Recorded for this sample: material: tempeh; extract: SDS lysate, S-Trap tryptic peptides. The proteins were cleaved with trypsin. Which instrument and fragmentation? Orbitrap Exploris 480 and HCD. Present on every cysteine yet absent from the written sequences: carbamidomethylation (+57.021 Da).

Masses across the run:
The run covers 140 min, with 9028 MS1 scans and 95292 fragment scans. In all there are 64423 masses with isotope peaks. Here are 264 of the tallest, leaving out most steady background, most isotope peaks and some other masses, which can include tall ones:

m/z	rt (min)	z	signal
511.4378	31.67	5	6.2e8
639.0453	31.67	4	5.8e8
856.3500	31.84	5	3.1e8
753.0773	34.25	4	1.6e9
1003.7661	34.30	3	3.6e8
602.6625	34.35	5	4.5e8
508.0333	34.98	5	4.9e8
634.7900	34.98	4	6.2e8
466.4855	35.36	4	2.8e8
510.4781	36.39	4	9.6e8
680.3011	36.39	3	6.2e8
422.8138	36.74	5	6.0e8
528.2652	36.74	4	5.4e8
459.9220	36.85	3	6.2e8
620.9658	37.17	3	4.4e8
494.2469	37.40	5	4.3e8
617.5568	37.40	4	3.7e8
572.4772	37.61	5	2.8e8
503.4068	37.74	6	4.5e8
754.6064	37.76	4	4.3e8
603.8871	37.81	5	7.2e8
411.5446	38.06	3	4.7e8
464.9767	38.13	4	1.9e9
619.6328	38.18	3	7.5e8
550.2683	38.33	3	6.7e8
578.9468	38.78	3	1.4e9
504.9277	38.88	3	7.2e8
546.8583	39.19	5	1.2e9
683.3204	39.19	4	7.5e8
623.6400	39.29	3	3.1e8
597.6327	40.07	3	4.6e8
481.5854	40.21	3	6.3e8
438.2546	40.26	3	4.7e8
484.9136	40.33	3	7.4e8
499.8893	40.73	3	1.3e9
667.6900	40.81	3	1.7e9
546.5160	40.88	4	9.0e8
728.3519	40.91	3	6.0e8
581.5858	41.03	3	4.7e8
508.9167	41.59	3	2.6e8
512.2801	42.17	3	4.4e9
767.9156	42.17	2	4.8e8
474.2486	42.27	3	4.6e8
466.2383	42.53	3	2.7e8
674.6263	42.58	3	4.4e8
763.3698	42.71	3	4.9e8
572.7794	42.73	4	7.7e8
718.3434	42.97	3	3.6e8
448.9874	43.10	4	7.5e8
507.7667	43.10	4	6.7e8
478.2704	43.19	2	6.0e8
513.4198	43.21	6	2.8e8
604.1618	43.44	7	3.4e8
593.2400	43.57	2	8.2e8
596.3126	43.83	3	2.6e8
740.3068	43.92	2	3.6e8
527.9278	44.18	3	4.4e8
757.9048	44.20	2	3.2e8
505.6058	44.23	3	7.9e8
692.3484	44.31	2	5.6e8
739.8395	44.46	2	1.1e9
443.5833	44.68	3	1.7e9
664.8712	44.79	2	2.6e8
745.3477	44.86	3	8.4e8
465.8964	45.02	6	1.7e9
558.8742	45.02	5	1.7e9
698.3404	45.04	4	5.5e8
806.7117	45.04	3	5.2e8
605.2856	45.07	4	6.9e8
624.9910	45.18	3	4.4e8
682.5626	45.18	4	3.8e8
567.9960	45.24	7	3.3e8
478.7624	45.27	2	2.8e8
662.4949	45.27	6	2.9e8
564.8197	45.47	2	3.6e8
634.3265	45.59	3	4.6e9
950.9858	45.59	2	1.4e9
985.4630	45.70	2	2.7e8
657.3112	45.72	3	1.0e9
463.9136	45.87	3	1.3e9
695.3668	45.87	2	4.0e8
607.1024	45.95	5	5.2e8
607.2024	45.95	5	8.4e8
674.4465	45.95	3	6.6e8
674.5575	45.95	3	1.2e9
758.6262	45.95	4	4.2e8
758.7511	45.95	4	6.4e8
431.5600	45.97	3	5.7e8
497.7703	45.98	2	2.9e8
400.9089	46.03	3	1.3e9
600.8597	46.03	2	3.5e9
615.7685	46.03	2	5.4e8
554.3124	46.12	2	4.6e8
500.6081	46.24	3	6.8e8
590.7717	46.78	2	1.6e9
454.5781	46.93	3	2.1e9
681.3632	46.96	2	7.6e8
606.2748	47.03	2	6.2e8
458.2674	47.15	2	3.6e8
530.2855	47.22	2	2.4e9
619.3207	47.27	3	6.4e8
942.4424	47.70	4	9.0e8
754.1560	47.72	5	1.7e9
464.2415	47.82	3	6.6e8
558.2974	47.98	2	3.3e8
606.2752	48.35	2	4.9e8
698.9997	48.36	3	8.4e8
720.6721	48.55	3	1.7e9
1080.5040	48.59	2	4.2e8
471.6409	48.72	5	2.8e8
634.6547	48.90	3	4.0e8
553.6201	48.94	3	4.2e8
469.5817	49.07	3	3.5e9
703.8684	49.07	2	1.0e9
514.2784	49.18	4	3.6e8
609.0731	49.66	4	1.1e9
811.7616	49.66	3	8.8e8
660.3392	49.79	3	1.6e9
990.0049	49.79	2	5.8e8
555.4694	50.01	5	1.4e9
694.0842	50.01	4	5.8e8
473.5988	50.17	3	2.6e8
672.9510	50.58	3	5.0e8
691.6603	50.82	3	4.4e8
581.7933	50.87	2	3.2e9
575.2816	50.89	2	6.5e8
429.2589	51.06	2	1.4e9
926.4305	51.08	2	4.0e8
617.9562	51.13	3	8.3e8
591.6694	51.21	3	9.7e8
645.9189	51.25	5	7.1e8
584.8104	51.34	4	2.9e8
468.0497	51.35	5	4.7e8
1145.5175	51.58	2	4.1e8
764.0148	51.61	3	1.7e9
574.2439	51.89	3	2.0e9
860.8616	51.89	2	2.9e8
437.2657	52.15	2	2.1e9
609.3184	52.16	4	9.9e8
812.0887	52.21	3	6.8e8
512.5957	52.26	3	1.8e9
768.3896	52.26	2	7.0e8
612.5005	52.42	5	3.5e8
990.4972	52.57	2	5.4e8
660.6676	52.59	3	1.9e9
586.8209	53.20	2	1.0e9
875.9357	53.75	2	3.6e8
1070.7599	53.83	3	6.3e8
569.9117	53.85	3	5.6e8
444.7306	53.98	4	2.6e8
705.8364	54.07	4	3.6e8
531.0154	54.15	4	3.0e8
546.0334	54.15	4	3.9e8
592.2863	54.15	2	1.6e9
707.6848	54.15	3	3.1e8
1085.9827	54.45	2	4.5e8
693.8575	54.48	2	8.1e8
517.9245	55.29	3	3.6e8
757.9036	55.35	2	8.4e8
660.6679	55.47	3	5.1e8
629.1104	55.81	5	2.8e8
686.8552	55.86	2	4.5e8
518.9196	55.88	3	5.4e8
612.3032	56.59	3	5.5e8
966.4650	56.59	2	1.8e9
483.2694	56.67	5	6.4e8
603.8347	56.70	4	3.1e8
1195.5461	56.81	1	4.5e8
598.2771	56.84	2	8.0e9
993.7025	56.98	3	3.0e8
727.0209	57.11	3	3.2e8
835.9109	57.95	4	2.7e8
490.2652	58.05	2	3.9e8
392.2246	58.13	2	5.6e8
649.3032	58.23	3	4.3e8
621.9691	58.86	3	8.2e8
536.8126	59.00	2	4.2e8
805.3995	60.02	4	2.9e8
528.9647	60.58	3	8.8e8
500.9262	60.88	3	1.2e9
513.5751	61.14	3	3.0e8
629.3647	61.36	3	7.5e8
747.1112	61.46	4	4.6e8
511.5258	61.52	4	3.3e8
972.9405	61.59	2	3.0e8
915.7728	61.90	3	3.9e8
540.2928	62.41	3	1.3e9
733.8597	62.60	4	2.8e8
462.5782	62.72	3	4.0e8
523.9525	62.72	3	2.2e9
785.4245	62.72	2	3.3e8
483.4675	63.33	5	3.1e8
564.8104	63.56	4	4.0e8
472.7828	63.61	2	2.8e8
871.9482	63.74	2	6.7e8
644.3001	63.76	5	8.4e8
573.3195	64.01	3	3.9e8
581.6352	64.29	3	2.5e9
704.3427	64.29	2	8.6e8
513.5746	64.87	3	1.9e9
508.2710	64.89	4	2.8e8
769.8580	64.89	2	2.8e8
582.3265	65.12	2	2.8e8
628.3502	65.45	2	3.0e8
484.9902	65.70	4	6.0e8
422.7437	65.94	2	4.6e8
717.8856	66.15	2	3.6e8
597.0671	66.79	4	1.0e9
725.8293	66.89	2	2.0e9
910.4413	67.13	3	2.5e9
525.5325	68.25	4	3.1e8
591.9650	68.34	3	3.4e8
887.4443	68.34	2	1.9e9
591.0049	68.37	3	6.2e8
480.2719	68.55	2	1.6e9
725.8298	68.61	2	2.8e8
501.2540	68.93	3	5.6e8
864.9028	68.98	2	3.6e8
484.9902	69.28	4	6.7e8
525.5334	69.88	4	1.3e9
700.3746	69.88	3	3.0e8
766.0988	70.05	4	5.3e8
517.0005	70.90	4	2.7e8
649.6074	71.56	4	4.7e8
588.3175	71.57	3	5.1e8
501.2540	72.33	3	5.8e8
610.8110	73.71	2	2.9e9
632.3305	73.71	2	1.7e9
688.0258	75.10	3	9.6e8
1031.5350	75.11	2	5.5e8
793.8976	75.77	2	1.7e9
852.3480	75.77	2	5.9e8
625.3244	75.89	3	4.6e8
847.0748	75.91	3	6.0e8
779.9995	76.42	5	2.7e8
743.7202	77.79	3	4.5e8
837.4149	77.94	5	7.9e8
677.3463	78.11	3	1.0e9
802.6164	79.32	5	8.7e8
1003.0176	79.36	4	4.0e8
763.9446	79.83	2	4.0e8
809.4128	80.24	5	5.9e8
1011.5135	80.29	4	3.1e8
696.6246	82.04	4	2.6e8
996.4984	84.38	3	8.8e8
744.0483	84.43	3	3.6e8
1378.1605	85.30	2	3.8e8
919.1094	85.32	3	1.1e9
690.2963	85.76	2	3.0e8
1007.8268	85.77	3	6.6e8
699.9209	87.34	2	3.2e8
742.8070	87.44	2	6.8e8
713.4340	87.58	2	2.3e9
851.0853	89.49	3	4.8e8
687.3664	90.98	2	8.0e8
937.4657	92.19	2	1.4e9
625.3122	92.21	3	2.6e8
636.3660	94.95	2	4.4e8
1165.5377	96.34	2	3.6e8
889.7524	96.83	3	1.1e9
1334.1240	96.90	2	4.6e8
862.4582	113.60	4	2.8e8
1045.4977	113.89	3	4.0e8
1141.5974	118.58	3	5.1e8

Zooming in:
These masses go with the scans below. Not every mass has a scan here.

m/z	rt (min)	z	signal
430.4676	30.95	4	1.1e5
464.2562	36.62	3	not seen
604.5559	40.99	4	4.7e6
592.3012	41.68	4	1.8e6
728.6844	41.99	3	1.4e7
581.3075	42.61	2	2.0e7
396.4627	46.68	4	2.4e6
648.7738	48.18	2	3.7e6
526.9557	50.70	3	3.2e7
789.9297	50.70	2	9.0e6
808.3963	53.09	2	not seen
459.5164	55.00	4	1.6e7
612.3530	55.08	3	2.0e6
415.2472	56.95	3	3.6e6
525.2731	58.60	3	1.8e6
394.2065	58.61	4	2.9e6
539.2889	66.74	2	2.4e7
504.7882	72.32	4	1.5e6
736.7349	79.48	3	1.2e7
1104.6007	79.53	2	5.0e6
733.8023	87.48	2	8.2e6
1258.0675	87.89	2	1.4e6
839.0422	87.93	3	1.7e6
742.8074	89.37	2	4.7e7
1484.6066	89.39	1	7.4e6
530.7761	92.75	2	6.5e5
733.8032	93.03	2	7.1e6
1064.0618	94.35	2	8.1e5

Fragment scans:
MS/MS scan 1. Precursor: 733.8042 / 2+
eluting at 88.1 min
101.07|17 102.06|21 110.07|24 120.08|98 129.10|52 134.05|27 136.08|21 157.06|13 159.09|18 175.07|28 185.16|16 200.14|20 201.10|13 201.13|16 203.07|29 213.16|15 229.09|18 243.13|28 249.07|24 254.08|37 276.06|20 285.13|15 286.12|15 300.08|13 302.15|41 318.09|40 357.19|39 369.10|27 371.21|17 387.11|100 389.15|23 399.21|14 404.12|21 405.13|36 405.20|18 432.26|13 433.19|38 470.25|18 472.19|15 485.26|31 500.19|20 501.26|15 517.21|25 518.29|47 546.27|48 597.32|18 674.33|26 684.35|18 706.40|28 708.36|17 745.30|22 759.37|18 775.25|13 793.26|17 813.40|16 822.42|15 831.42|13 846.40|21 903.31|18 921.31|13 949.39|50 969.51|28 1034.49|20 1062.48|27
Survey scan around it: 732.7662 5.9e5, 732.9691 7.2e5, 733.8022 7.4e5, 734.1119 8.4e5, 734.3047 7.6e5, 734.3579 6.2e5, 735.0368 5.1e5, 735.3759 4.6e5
Annotated peaks:
mz,ion
101.07,immonium Q
120.08,immonium F
134.05,y1
249.07,y2
286.12,int GPM
300.08,y3-H2O
302.15,b3
318.09,y3
387.11,y4-H2O
389.15,int CDL
399.21,int GPMI
404.12,int QCD
405.13,y4
405.20,a4
433.19,b4
517.21,int IQCD
546.27,b5
674.33,b6
793.26,y7
949.39,b8
1034.49,a9
1062.48,b9
Proposed sequence: FGPMIQCDLSS(-18.01)DD (prob. 0.85)

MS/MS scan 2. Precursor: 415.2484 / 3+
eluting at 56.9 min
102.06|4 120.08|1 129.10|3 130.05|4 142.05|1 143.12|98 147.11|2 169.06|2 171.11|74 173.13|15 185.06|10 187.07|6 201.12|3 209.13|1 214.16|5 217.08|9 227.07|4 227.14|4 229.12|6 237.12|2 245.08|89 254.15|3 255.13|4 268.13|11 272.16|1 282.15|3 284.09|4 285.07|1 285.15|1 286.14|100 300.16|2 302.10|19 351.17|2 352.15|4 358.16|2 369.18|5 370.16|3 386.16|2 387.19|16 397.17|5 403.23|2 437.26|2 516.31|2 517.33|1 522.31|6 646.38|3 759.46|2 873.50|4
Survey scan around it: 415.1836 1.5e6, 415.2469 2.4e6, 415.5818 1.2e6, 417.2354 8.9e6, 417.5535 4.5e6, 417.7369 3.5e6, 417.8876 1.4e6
Annotated peaks:
mz,ion
102.06,immonium E
129.10,y1-H2O
147.11,y1
173.13,a2
201.12,b2
437.26,y7^2
522.31,y9^2
646.38,y5
759.46,y6
873.50,y7
Proposed sequence: SLGLNIEKIEK (prob. 0.90)

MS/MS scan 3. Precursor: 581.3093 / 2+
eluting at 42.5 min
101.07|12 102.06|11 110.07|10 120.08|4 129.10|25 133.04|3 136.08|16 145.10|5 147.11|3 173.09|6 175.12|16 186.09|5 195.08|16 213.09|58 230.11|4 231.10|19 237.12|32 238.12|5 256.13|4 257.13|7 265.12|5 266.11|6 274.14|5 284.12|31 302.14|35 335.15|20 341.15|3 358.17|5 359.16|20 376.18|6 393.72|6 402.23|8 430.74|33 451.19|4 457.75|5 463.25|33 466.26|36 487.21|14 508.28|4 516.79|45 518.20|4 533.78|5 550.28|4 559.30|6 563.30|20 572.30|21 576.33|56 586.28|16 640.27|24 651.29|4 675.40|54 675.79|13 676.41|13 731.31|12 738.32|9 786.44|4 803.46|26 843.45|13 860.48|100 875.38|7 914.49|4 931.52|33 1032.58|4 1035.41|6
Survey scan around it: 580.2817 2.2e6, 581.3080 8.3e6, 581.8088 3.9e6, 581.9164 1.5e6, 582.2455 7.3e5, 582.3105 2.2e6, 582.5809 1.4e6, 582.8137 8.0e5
Annotated peaks:
mz,ion
101.07,immonium Q
102.06,a1
133.04,immonium C(cam)
145.10,int TA-CO
173.09,int TA
175.12,y1
186.09,int GQ
213.09,b2-H2O
230.11,int TAG
231.10,b2
257.13,int AGQ
274.14,a3
284.12,b3-H2O
302.14,b3
335.15,y2
341.15,b4-H2O
358.17,int TAGQ
359.16,b4
393.72,y6-NH3^2
402.23,y6^2
430.74,y7^2
457.75,y8-NH3^2
463.25,y3
466.26,y8^2
487.21,b5
508.28,y9-NH3^2
516.79,y9^2
559.30,y4-NH3
572.30,precursor-H2O^2
576.33,y4
586.28,b6
675.40,y5
803.46,y6
843.45,y7-NH3
860.48,y7
914.49,y8-NH3
931.52,y8
Proposed sequence: (+42.01)-STAGQVIKCR (prob. 0.99)
Looks chimeric with: TYQAPFCHSTQCSR (3+), giving b2 265.12, y5 651.29, y6 738.32, y7 875.38, y8 1035.41

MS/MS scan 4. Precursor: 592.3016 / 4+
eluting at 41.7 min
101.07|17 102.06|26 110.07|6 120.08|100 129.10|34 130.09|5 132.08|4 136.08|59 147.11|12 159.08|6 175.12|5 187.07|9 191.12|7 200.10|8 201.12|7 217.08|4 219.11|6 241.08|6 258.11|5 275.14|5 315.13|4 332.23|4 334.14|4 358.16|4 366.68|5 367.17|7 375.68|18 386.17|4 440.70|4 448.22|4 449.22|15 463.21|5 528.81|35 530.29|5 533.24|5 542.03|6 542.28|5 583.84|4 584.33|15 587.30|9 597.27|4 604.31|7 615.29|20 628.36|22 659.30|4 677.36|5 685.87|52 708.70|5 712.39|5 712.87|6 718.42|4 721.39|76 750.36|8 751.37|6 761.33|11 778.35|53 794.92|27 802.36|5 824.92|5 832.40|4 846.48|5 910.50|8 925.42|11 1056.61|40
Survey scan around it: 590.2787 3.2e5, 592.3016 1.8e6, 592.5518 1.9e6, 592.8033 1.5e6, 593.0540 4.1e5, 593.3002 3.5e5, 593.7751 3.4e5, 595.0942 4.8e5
Annotated peaks:
mz,ion
101.07,immonium Q
102.06,immonium E
120.08,immonium F
129.10,y1-H2O
130.09,y1-NH3
136.08,immonium Y
147.11,y1
159.08,int AD-CO
187.07,int AD
191.12,int FA-CO
200.10,int AQ
217.08,int ES
219.11,int FA
258.11,int ADA
315.13,int DAQ
332.23,y3
334.14,int FAD
386.17,int ADAQ
463.21,b7^2
528.81,y9^2
584.33,y10-NH3^2
597.27,b5-H2O
615.29,b5
628.36,y11^2
677.36,y12-NH3^2
685.87,y12^2
708.70,y18^3
712.39,y13-H2O^2
721.39,y13^2
750.36,a6
761.33,b6-NH3
778.35,b6
794.92,y14^2
925.42,b7
1056.61,y9
Proposed sequence: NQRESYFADAQPLQKEEGKK (prob. 0.99)

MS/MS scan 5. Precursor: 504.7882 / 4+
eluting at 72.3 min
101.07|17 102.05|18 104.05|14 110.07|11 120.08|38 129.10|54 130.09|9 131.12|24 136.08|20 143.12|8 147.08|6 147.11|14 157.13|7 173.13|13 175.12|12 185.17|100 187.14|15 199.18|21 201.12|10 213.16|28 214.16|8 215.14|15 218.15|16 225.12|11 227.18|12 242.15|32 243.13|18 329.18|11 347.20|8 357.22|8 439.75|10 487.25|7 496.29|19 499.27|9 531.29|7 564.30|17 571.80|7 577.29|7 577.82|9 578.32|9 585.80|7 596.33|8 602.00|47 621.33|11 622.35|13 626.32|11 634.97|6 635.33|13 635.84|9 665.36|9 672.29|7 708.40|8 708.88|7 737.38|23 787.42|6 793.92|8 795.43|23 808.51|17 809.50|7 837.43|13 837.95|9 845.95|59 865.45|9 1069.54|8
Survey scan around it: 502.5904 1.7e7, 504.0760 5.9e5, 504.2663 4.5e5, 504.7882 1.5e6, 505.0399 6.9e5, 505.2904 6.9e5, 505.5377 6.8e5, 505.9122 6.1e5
Annotated peaks:
mz,ion
101.07,immonium Q
102.05,immonium E
104.05,immonium M
120.08,immonium F
129.10,y1-H2O
130.09,y1-NH3
147.11,y1
185.17,a2
187.14,int IT-CO
199.18,int II-CO
201.12,y2-NH3
213.16,b2
215.14,int IT
218.15,y2
227.18,int II
329.18,y3-H2O
347.20,y3
564.30,y14^3
602.00,y15^3
622.35,y5
737.38,y6
795.43,y13^2
837.43,y14-NH3^2
845.95,y14^2
865.45,y7
Proposed sequence: VIITLRPLNMQDFKEAK (prob. 0.99)

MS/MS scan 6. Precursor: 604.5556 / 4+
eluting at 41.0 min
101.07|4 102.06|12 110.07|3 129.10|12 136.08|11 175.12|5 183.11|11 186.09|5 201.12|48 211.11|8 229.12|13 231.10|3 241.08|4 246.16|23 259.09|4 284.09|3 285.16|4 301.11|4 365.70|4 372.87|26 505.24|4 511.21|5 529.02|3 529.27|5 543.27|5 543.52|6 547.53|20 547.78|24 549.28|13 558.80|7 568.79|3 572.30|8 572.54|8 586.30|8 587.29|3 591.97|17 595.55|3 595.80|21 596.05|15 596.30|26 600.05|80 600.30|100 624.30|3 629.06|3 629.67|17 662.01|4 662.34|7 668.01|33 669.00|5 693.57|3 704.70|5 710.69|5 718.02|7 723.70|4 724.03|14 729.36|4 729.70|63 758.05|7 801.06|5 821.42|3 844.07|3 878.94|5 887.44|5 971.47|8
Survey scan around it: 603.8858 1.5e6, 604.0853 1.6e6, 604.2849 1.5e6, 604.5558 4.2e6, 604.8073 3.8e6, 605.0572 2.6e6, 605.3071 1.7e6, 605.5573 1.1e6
Annotated peaks:
mz,ion
101.07,immonium Q
102.06,a1
175.12,y1
186.09,int GQ
201.12,a2
211.11,b2-H2O
229.12,b2
246.16,y2
285.16,int VGQ
301.11,int GQD
365.70,y7^2
372.87,y10^3
511.21,b5-H2O
547.53,y20^4
547.78,y20^4 M+1
549.28,y15^3
558.80,y10^2
572.30,y21^4
572.54,y21^4 M+1
591.97,y16^3
600.05,precursor-H2O^4
600.30,precursor-NH3^4
624.30,b6-H2O
629.67,y17^3
668.01,y18^3
710.69,y19^3
724.03,b20^3
729.70,y20^3
Proposed sequence: EVGQDIQSKAQDTREAAARDAR (prob. 0.99)

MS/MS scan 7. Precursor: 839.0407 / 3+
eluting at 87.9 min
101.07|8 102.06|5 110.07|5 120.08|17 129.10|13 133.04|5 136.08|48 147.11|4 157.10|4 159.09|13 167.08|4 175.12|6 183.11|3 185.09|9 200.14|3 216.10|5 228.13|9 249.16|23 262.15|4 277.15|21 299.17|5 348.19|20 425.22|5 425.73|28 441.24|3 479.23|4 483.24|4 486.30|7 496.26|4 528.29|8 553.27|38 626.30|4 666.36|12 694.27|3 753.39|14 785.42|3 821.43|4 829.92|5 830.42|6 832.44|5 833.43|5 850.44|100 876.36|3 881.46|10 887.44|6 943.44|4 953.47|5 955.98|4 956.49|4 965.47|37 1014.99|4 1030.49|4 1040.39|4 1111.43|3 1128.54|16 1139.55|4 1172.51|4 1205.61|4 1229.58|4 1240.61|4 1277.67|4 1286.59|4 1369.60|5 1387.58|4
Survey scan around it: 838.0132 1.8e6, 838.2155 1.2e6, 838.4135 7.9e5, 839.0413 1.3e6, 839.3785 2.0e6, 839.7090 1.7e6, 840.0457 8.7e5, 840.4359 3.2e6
Annotated peaks:
mz,ion
120.08,immonium F
136.08,immonium Y
157.10,int PS-CO
167.08,int PS-H2O
175.12,y1
185.09,int PS
216.10,int TN
249.16,a2
262.15,y2
277.15,b2
348.19,b3
425.22,y3
425.73,y8^2
479.23,b4
483.24,y9^2
496.26,y4
553.27,y5
626.30,b5
666.36,y6
753.39,y7
832.44,y8-H2O
850.44,y8
965.47,y9
1128.54,y10
1229.58,y11
1387.58,b12
Proposed sequence: IYAMFTNTDDNTYDPSIGAYSR (prob. 0.99)

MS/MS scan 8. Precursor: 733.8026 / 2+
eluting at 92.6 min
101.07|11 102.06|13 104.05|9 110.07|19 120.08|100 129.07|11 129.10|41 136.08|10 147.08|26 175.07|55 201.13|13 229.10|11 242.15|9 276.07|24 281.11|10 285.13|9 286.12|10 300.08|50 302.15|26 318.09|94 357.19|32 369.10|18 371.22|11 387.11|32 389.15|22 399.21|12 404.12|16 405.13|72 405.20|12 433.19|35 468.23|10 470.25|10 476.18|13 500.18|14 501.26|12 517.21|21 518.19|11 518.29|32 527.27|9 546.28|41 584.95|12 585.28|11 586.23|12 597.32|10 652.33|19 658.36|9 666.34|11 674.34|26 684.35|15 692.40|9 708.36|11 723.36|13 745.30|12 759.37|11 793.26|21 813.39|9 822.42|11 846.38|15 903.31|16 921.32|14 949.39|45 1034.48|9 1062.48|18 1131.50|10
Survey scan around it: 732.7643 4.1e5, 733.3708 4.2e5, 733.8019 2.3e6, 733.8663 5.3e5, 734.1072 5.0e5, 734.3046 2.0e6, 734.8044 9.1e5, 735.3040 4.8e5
Annotated peaks:
mz,ion
101.07,immonium Q
104.05,immonium M
120.08,immonium F
201.13,int LS
229.10,int PM
242.15,int IQ
276.07,int CD
286.12,int GPM
300.08,y3-H2O
302.15,b3
318.09,y3
389.15,int CDL
399.21,int GPMI
404.12,int QCD
405.13,y4
405.20,a4
433.19,b4
476.18,int CDLS
517.21,int IQCD
546.28,b5
674.34,b6
745.30,int PMIQCD
793.26,y7
903.31,y8-H2O
921.32,y8
949.39,b8
1034.48,a9
1062.48,b9
1131.50,b10-H2O
Proposed sequence: FGPMIQCDLSS(-18.01)DD (prob. 0.40); FGPMIQCDLSSDD(-18.01) (prob. 0.25); FGPMIQCDLSSD(-18.01)D (prob. 0.25)

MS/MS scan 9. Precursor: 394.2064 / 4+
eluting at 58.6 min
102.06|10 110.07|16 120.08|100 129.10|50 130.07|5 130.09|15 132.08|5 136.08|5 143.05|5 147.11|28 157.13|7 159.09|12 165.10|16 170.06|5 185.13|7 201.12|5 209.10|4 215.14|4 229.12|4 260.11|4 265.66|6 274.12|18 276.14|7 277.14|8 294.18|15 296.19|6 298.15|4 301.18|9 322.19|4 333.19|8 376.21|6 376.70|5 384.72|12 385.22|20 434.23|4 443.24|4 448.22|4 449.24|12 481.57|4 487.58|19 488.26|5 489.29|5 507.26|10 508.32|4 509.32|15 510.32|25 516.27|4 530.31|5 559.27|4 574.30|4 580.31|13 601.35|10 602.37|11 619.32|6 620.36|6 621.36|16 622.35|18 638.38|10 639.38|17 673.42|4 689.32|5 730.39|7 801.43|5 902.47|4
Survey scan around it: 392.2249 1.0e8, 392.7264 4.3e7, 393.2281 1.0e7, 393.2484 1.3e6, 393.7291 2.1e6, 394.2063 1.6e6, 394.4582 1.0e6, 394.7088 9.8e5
Annotated peaks:
mz,ion
102.06,immonium E
110.07,immonium H
120.08,immonium F
129.10,y1-H2O
130.09,y1-NH3
147.11,y1
159.09,immonium W
201.12,y5^3
209.10,int AH
229.12,b2
265.66,y4^2
294.18,y2
301.18,y5^2
449.24,y11^3
487.58,y12^3
507.26,y9-H2O^2
516.27,y9^2
530.31,y4
580.31,y10^2
601.35,y5
730.39,y6
801.43,y7
902.47,y8
Proposed sequence: IDWKETAEAHVFK (prob. 0.99)

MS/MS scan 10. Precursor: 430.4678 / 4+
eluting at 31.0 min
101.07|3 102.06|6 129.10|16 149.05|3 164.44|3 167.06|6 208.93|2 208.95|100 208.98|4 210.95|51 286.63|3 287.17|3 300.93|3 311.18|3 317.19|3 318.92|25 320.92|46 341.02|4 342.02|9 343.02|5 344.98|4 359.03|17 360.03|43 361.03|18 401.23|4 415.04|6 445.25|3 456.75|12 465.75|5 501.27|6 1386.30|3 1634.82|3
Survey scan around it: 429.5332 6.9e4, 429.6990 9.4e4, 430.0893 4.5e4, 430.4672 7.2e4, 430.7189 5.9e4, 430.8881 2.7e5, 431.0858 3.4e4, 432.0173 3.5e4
Annotated peaks:
mz,ion
101.07,immonium Q
102.06,a1
286.63,b5-H2O^2
287.17,y5^2
311.18,b3-H2O
317.19,y3
401.23,y7^2
445.25,y4
456.75,y8-H2O^2
465.75,y8^2
501.27,y9^2
Proposed sequence: EAKM(+15.99)NQAELDKQAAR (prob. 0.90)

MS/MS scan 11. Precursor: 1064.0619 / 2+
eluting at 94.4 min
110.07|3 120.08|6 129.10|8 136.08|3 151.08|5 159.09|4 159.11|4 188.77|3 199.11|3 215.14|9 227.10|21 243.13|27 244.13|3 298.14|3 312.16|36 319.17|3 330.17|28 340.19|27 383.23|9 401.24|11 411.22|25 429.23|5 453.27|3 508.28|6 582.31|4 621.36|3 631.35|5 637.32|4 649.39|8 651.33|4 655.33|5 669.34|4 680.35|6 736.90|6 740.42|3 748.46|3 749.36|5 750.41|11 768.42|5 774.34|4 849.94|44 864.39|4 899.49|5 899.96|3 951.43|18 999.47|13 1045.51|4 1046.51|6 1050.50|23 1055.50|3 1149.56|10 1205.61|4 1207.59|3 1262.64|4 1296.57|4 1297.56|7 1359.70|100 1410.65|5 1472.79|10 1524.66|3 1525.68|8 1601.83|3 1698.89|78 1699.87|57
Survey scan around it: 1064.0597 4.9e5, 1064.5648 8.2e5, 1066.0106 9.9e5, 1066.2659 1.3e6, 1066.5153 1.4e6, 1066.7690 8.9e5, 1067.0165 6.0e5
Annotated peaks:
mz,ion
129.10,y1-H2O
199.11,int PE-CO
215.14,a2
227.10,int PE
243.13,b2
312.16,b3-H2O
330.17,b3
340.19,int PEL
401.24,a4
411.22,b4-H2O
429.23,b4
453.27,int ELPL
508.28,b5-H2O
637.32,b6-H2O
649.39,int PELPLV
655.33,b6
680.35,y13^2
736.90,y14^2
740.42,a7
750.41,b7-H2O
768.42,b7
849.94,y16^2
864.39,y8
951.43,y9
1050.50,y10
1149.56,y11
1262.64,y12
1359.70,y13
1472.79,y14
1601.83,y15
1698.89,y16
Proposed sequence: IESVPELPLVVSDSAESVEK (prob. 0.99)

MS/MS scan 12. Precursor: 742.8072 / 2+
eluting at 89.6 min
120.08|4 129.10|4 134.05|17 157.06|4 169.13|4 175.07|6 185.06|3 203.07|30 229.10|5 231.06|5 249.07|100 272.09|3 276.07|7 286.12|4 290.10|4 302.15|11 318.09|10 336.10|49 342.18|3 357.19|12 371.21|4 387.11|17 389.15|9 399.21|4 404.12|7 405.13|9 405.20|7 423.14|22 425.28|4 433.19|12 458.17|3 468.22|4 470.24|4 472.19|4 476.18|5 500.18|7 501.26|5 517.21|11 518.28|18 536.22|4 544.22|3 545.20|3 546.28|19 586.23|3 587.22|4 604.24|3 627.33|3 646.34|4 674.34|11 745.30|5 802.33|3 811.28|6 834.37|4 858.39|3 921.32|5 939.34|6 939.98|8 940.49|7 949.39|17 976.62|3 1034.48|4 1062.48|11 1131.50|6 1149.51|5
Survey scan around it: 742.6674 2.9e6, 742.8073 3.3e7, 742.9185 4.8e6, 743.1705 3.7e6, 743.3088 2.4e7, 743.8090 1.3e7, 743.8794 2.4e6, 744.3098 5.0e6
Compared with scan 1, this peptide measures about 18.01 Da heavier. The peaks in common include that scan's b3, b4, b5, b6, b8, b9, y1 and y2. Moved by the same mass: that scan's y3 to 336.10, y4 to 423.14, y7 to 811.28.
Annotated peaks:
mz,ion
120.08,immonium F
134.05,y1
157.06,int SS-H2O
175.07,int SS
185.06,int SD-H2O
203.07,int SD
231.06,y2-H2O
249.07,y2
276.07,int CD
286.12,int GPM
290.10,int SSD
302.15,b3
318.09,y3-H2O
336.10,y3
342.18,int PMI
389.15,int CDL
399.21,int GPMI
404.12,int QCD
405.13,y4-H2O
405.20,a4
423.14,y4
433.19,b4
470.24,int PMIQ
476.18,int CDLS
517.21,int IQCD
518.28,a5
536.22,y5
546.28,b5
646.34,a6
674.34,b6
745.30,int PMIQCD
811.28,y7
834.37,b7
921.32,y8-H2O
939.34,y8
949.39,b8
1034.48,a9
1062.48,b9
1131.50,b10-H2O
1149.51,b10
Proposed sequence: FGPMIQCDLSSDD (prob. 0.99)

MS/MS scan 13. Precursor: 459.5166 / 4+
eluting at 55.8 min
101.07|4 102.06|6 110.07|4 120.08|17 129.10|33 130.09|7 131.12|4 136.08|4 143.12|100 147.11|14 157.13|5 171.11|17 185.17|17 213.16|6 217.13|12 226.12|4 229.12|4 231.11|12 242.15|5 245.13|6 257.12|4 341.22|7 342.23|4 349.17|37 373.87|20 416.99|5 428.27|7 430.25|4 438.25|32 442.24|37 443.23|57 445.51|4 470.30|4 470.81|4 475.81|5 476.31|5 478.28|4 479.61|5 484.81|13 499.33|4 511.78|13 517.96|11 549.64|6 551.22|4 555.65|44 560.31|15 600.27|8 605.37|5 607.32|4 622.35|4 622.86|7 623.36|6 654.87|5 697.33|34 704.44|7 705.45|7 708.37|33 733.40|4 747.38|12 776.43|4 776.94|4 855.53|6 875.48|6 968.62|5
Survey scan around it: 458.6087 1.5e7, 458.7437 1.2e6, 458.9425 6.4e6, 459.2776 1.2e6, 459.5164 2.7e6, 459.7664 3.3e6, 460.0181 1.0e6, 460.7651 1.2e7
Annotated peaks:
mz,ion
102.06,immonium E
110.07,immonium H
129.10,y1-H2O
130.09,y1-NH3
143.12,a2
147.11,y1
171.11,b2
416.99,y15^4
470.30,int ILDK
479.61,y13^3
499.33,int KIKE
517.96,y14^3
551.22,int PGGHSD
555.65,y15^3
600.27,y6
654.87,y12^2
697.33,y7
776.43,y14^2
776.94,y14^2 M+1
Proposed sequence: GILDKIKEKLPGGHSDK (prob. 0.98)

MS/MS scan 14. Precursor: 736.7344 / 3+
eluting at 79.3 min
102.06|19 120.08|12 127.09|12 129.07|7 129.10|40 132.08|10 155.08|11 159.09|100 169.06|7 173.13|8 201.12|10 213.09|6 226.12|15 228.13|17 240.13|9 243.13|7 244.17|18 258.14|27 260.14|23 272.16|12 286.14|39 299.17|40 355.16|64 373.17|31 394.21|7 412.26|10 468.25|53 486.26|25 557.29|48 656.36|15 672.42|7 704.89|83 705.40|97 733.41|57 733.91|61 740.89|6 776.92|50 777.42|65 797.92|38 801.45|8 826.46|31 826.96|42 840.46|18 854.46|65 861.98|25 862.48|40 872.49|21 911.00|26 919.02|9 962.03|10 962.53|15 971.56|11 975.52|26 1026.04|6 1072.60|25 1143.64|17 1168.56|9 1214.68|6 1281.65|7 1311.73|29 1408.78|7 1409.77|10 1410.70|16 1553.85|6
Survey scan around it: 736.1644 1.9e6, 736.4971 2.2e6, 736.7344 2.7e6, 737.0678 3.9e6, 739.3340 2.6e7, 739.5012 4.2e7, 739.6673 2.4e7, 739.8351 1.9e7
Annotated peaks:
mz,ion
102.06,a1
127.09,int GP-CO
129.07,int AG
129.10,y1-H2O
155.08,int GP
169.06,b2-H2O
173.13,int SL-CO
201.12,int SL
240.13,int PAA
244.17,y2
258.14,a3
272.16,int SLA
286.14,b3
355.16,b4-H2O
373.17,b4
468.25,b5-H2O
486.26,b5
557.29,b6
656.36,b7
704.89,y15^2
705.40,y15^2 M+1
733.41,y16^2
733.91,y16^2 M+1
776.92,y17^2
777.42,y17^2 M+1
801.45,y8
826.46,y18^2
826.96,y18^2 M+1
861.98,y19^2
862.48,y19^2 M+1
872.49,y9
962.03,y21^2
962.53,y21^2 M+1
971.56,y10
1072.60,y11
1143.64,y12
1214.68,y13
1311.73,y14
1408.78,y15
1409.77,y15 M+1
Proposed sequence: (+42.01)-SGVSLAVSGPPAATVAEAAGTKPK (prob. 0.99)

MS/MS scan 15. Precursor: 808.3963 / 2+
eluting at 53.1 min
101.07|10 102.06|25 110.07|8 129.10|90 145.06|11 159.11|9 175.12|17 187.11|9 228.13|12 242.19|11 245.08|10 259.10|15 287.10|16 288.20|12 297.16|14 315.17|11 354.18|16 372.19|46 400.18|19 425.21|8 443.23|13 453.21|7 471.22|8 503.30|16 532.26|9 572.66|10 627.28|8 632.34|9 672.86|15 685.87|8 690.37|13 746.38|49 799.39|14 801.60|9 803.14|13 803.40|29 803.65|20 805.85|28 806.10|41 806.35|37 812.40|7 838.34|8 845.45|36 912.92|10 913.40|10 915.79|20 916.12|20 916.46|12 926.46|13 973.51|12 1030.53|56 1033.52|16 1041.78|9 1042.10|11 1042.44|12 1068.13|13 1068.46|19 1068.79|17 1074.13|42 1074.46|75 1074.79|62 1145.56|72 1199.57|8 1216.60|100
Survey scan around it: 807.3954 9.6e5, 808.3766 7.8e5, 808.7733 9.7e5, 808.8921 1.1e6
Annotated peaks:
mz,ion
101.07,immonium Q
102.06,immonium E
175.12,y1
259.10,a4
287.10,b4
288.20,y2
372.19,a5
400.18,b5
443.23,a6
453.21,b6-H2O
471.22,b6
503.30,y4
632.34,y5
746.38,y6
845.45,y7
973.51,y8
1030.53,y9
1145.56,y10
1199.57,y11-NH3
1216.60,y11
Proposed sequence: GGN(+0.98)GIADGQVNETNLR (prob. 0.85)

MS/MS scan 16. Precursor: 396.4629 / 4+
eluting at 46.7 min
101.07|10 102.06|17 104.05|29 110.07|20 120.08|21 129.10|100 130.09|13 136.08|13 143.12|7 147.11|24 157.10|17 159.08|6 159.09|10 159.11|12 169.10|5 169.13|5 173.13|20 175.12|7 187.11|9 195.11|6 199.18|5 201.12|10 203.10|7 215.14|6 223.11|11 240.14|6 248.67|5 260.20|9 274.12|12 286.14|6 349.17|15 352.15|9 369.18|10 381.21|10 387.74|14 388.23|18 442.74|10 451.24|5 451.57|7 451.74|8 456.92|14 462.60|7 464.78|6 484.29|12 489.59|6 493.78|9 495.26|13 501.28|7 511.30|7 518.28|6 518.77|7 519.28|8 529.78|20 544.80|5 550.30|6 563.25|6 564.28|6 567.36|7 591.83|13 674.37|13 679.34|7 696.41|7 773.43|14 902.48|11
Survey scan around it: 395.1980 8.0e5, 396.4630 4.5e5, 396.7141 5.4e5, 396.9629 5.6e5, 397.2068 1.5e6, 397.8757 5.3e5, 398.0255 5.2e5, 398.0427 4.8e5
Annotated peaks:
mz,ion
101.07,immonium Q
102.06,immonium E
110.07,immonium H
129.10,y1-H2O
130.09,y1-NH3
147.11,y1
159.09,immonium W
187.11,a2
248.67,y4^2
260.20,y2
456.92,y11^3
495.26,y12^3
518.77,y9-H2O^2
519.28,y9-H2O^2 M+1
591.83,y10^2
696.41,y6
Proposed sequence: VDWKETQEAHVLK (prob. 0.99)
Looks chimeric with: MGVEVYHNLK (3+), giving y4 511.30, y5 674.37, y6 773.43, y7 902.48

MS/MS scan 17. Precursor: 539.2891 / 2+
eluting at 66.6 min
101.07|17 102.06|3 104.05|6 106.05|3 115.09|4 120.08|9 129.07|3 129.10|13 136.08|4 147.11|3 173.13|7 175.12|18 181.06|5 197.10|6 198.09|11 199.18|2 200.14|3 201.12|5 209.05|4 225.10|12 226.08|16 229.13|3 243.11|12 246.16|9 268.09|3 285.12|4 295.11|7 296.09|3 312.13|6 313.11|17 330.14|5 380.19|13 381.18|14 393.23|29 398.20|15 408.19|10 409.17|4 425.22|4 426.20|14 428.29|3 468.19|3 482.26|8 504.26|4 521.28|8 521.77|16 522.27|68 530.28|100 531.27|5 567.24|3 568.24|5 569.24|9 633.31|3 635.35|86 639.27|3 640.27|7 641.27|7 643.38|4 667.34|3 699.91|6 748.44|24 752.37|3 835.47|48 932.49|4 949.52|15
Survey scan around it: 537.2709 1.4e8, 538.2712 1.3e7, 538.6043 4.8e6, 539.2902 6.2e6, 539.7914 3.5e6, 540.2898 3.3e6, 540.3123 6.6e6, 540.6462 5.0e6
Annotated peaks:
mz,ion
101.07,a1
102.06,immonium E
120.08,immonium F
173.13,int SL-CO
175.12,y1
201.12,int SL
225.10,b2-H2O
226.08,b2-NH3
229.13,y2-NH3
243.11,b2
246.16,y2
312.13,b3-H2O
313.11,b3-NH3
330.14,b3
393.23,y3
425.22,b4-H2O
426.20,b4-NH3
504.26,y4-H2O
522.27,y4
530.28,precursor-H2O^2
635.35,y5
667.34,b6-H2O
748.44,y6
835.47,y7
949.52,y8
Proposed sequence: QNSLLEFAR (prob. 0.99)

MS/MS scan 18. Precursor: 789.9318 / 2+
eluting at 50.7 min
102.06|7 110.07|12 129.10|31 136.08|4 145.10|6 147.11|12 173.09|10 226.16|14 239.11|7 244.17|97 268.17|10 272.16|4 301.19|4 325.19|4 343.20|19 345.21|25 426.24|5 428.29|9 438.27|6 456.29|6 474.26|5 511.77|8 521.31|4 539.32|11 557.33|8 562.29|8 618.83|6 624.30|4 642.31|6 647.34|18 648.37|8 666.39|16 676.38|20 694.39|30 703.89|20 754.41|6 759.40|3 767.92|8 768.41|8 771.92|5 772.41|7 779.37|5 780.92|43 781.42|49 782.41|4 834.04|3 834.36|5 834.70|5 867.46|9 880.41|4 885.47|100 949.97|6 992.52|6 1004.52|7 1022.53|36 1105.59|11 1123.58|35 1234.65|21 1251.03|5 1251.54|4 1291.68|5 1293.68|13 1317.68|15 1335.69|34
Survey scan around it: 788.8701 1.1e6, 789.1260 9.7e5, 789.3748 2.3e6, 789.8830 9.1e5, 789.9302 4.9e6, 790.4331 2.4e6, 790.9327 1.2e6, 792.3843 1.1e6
Annotated peaks:
mz,ion
102.06,immonium E
110.07,immonium H
129.10,y1-H2O
145.10,a2
147.11,y1
173.09,b2
226.16,y2-H2O
239.11,int TH
244.17,y2
268.17,b3-H2O
272.16,int TLG
325.19,b4-H2O
343.20,b4
345.21,y3
438.27,b5-H2O
474.26,y4
511.77,y9^2
539.32,b6-H2O
557.33,b6
562.29,y10^2
618.83,y11^2
642.31,int PSNIET
647.34,y12^2
666.39,a7
676.38,b7-H2O
694.39,b7
703.89,y13^2
754.41,y14^2
780.92,precursor-H2O^2
781.42,precursor-H2O^2 M+1
867.46,y8-H2O
885.47,y8
992.52,b10
1004.52,y9-H2O
1022.53,y9
1105.59,b11
1123.58,y10
1234.65,b12
1293.68,y12
1317.68,b13-H2O
1335.69,b13
Proposed sequence: ATLGLTHPSNIETPK (prob. 0.99)

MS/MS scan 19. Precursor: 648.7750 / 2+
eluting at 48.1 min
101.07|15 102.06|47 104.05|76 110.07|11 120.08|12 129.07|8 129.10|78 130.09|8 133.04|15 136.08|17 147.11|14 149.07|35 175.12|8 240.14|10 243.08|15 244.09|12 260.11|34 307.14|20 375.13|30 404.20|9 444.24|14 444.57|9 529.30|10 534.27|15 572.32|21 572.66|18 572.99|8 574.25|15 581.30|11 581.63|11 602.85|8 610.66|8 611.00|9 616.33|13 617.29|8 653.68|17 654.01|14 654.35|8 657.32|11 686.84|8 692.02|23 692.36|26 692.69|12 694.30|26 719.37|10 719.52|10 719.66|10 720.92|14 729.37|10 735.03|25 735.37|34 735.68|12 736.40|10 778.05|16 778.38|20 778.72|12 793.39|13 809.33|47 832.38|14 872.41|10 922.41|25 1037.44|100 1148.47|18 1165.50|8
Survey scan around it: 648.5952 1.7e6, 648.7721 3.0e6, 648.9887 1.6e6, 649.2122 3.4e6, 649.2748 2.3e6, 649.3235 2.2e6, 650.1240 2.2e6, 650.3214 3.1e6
Annotated peaks:
mz,ion
101.07,immonium Q
104.05,immonium M
129.10,y1-H2O
130.09,y1-NH3
133.04,immonium C(cam)
147.11,y1
243.08,b2-NH3
260.11,b2
307.14,y2
375.13,b3
534.27,y5
574.25,y10-H2O^2
694.30,y6
809.33,y7
922.41,y8
1037.44,y9
1148.47,y10-NH3
1165.50,y10
Proposed sequence: MQDIDCGGLCK (prob. 0.99)

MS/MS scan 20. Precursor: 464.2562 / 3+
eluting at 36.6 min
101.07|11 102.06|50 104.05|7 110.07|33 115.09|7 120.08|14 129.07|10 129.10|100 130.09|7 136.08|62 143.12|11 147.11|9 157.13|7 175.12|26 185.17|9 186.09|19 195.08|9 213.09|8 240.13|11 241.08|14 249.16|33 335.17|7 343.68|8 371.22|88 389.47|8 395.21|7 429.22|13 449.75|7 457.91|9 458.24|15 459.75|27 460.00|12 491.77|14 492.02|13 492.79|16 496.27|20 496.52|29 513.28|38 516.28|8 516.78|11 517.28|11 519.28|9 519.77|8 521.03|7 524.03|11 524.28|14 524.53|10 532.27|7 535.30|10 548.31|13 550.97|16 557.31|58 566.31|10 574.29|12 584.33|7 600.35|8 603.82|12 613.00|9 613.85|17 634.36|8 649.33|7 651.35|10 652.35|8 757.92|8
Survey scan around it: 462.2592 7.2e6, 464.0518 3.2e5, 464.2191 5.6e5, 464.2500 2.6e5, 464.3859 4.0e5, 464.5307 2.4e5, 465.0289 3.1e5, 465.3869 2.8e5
Annotated peaks:
mz,ion
102.06,immonium E
136.08,immonium Y
175.12,y1
249.16,a2
371.22,y6^2
492.79,y8^2
516.28,b4-H2O
517.28,b4-H2O M+1
557.31,y9^2
613.85,y10^2
649.33,b5
Proposed sequence: YIEKDPALERR at M+1 (prob. 0.99)

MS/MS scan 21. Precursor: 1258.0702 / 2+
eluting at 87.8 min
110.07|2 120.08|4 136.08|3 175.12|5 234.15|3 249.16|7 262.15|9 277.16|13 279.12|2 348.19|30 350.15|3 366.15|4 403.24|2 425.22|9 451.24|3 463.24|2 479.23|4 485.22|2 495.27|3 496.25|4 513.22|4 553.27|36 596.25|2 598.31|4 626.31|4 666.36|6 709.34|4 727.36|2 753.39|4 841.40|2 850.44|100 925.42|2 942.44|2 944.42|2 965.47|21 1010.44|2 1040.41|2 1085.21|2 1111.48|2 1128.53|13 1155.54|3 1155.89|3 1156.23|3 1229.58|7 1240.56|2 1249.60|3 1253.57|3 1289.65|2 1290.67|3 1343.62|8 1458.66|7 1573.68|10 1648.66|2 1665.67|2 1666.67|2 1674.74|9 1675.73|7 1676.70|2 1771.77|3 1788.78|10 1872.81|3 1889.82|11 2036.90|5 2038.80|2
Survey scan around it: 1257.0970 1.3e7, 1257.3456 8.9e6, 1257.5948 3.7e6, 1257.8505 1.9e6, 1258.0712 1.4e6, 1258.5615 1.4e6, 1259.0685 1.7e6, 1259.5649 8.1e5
The same neutral mass as scan 7, at another charge and at about the same time. Shared peaks include that scan's y4, y5, y6, y7, y8, y9, y10 and y11.
Annotated peaks:
mz,ion
120.08,immonium F
136.08,immonium Y
175.12,y1
249.16,a2
262.15,y2
277.16,b2
279.12,int MF
348.19,b3
350.15,int AMF
366.15,int YAM
425.22,y3
451.24,a4
479.23,b4
496.25,y4
513.22,int YAMF
553.27,y5
598.31,a5
626.31,b5
666.36,y6
709.34,b6-H2O
727.36,b6
753.39,y7
841.40,b7
850.44,y8
925.42,b8-NH3
942.44,b8
965.47,y9
1010.44,y18-NH3^2
1111.48,y20-NH3^2
1128.53,y10
1229.58,y11
1343.62,y12
1458.66,y13
1573.68,y14
1648.66,b14-NH3
1665.67,b14
1666.67,b14 M+1
1788.78,y16
1889.82,y17
2036.90,y18
Proposed sequence: IYAMFTNTDDNTYDPSIGAYSR (prob. 0.90)

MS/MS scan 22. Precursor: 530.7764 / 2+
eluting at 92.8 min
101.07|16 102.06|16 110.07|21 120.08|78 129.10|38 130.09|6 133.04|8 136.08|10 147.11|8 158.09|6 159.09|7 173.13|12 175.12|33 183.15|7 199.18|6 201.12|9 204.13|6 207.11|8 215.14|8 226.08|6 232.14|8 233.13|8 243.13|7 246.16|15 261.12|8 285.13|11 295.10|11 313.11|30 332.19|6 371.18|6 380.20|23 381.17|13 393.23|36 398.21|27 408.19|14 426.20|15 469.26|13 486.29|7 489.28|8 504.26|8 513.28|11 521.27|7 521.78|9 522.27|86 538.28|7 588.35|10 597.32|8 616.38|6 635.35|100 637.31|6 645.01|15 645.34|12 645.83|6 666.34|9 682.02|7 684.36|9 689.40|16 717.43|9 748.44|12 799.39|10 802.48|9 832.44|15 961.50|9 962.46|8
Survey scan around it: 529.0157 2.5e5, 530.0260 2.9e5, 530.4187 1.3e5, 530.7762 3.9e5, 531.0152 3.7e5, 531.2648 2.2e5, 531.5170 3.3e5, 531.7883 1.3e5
Relative to scan 17, the neutral mass is about 17.03 Da lighter. Shared peaks include scan 17's y1, y2, y3, y4, y5 and y6. Shifted by that mass: scan 17's b2 to 226.08, b3 to 313.11.
Annotated peaks:
mz,ion
101.07,immonium Q
102.06,immonium E
120.08,immonium F
158.09,y1-NH3
173.13,int SL-CO
175.12,y1
201.12,int SL
215.14,int LE-CO
226.08,b2
243.13,int LE
246.16,y2
295.10,b3-H2O
313.11,b3
393.23,y3
398.21,a4
408.19,b4-H2O
426.20,b4
504.26,y4-H2O
521.27,b5-H2O
522.27,y4
635.35,y5
748.44,y6
Proposed sequence: (-17.03)-QNSLLEFAR (prob. 0.99)
Looks chimeric with: HFLAQSFNTNEDTAEKLR (4+), giving b4 469.26, b5 597.32, y5 616.38, y6 717.43, y8 961.50

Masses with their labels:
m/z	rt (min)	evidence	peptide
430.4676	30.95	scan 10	EAKM(+15.99)NQAELDKQAAR
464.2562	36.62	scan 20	YIEKDPALERR at M+1
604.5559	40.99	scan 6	EVGQDIQSKAQDTREAAARDAR
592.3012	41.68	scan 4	NQRESYFADAQPLQKEEGKK
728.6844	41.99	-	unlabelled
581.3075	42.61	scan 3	(+42.01)-STAGQVIKCR
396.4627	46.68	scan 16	VDWKETQEAHVLK
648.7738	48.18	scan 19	MQDIDCGGLCK
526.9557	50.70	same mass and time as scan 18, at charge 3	ATLGLTHPSNIETPK
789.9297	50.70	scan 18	ATLGLTHPSNIETPK
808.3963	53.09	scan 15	GGN(+0.98)GIADGQVNETNLR
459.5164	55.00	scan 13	GILDKIKEKLPGGHSDK
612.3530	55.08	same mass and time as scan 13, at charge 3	GILDKIKEKLPGGHSDK
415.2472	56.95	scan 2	SLGLNIEKIEK
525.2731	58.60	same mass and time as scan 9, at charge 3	IDWKETAEAHVFK
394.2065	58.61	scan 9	IDWKETAEAHVFK
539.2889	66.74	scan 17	QNSLLEFAR
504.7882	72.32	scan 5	VIITLRPLNMQDFKEAK
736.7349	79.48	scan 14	(+42.01)-SGVSLAVSGPPAATVAEAAGTKPK
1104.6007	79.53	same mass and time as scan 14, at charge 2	(+42.01)-SGVSLAVSGPPAATVAEAAGTKPK
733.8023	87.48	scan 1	FGPMIQCDLSS(-18.01)DD
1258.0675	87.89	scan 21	IYAMFTNTDDNTYDPSIGAYSR
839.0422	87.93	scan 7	IYAMFTNTDDNTYDPSIGAYSR
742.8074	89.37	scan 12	FGPMIQCDLSSDD
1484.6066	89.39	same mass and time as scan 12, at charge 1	FGPMIQCDLSSDD
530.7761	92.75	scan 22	(-17.03)-QNSLLEFAR
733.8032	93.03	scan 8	FGPMIQCDLSS(-18.01)DD (site uncertain)
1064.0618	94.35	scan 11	IESVPELPLVVSDSAESVEK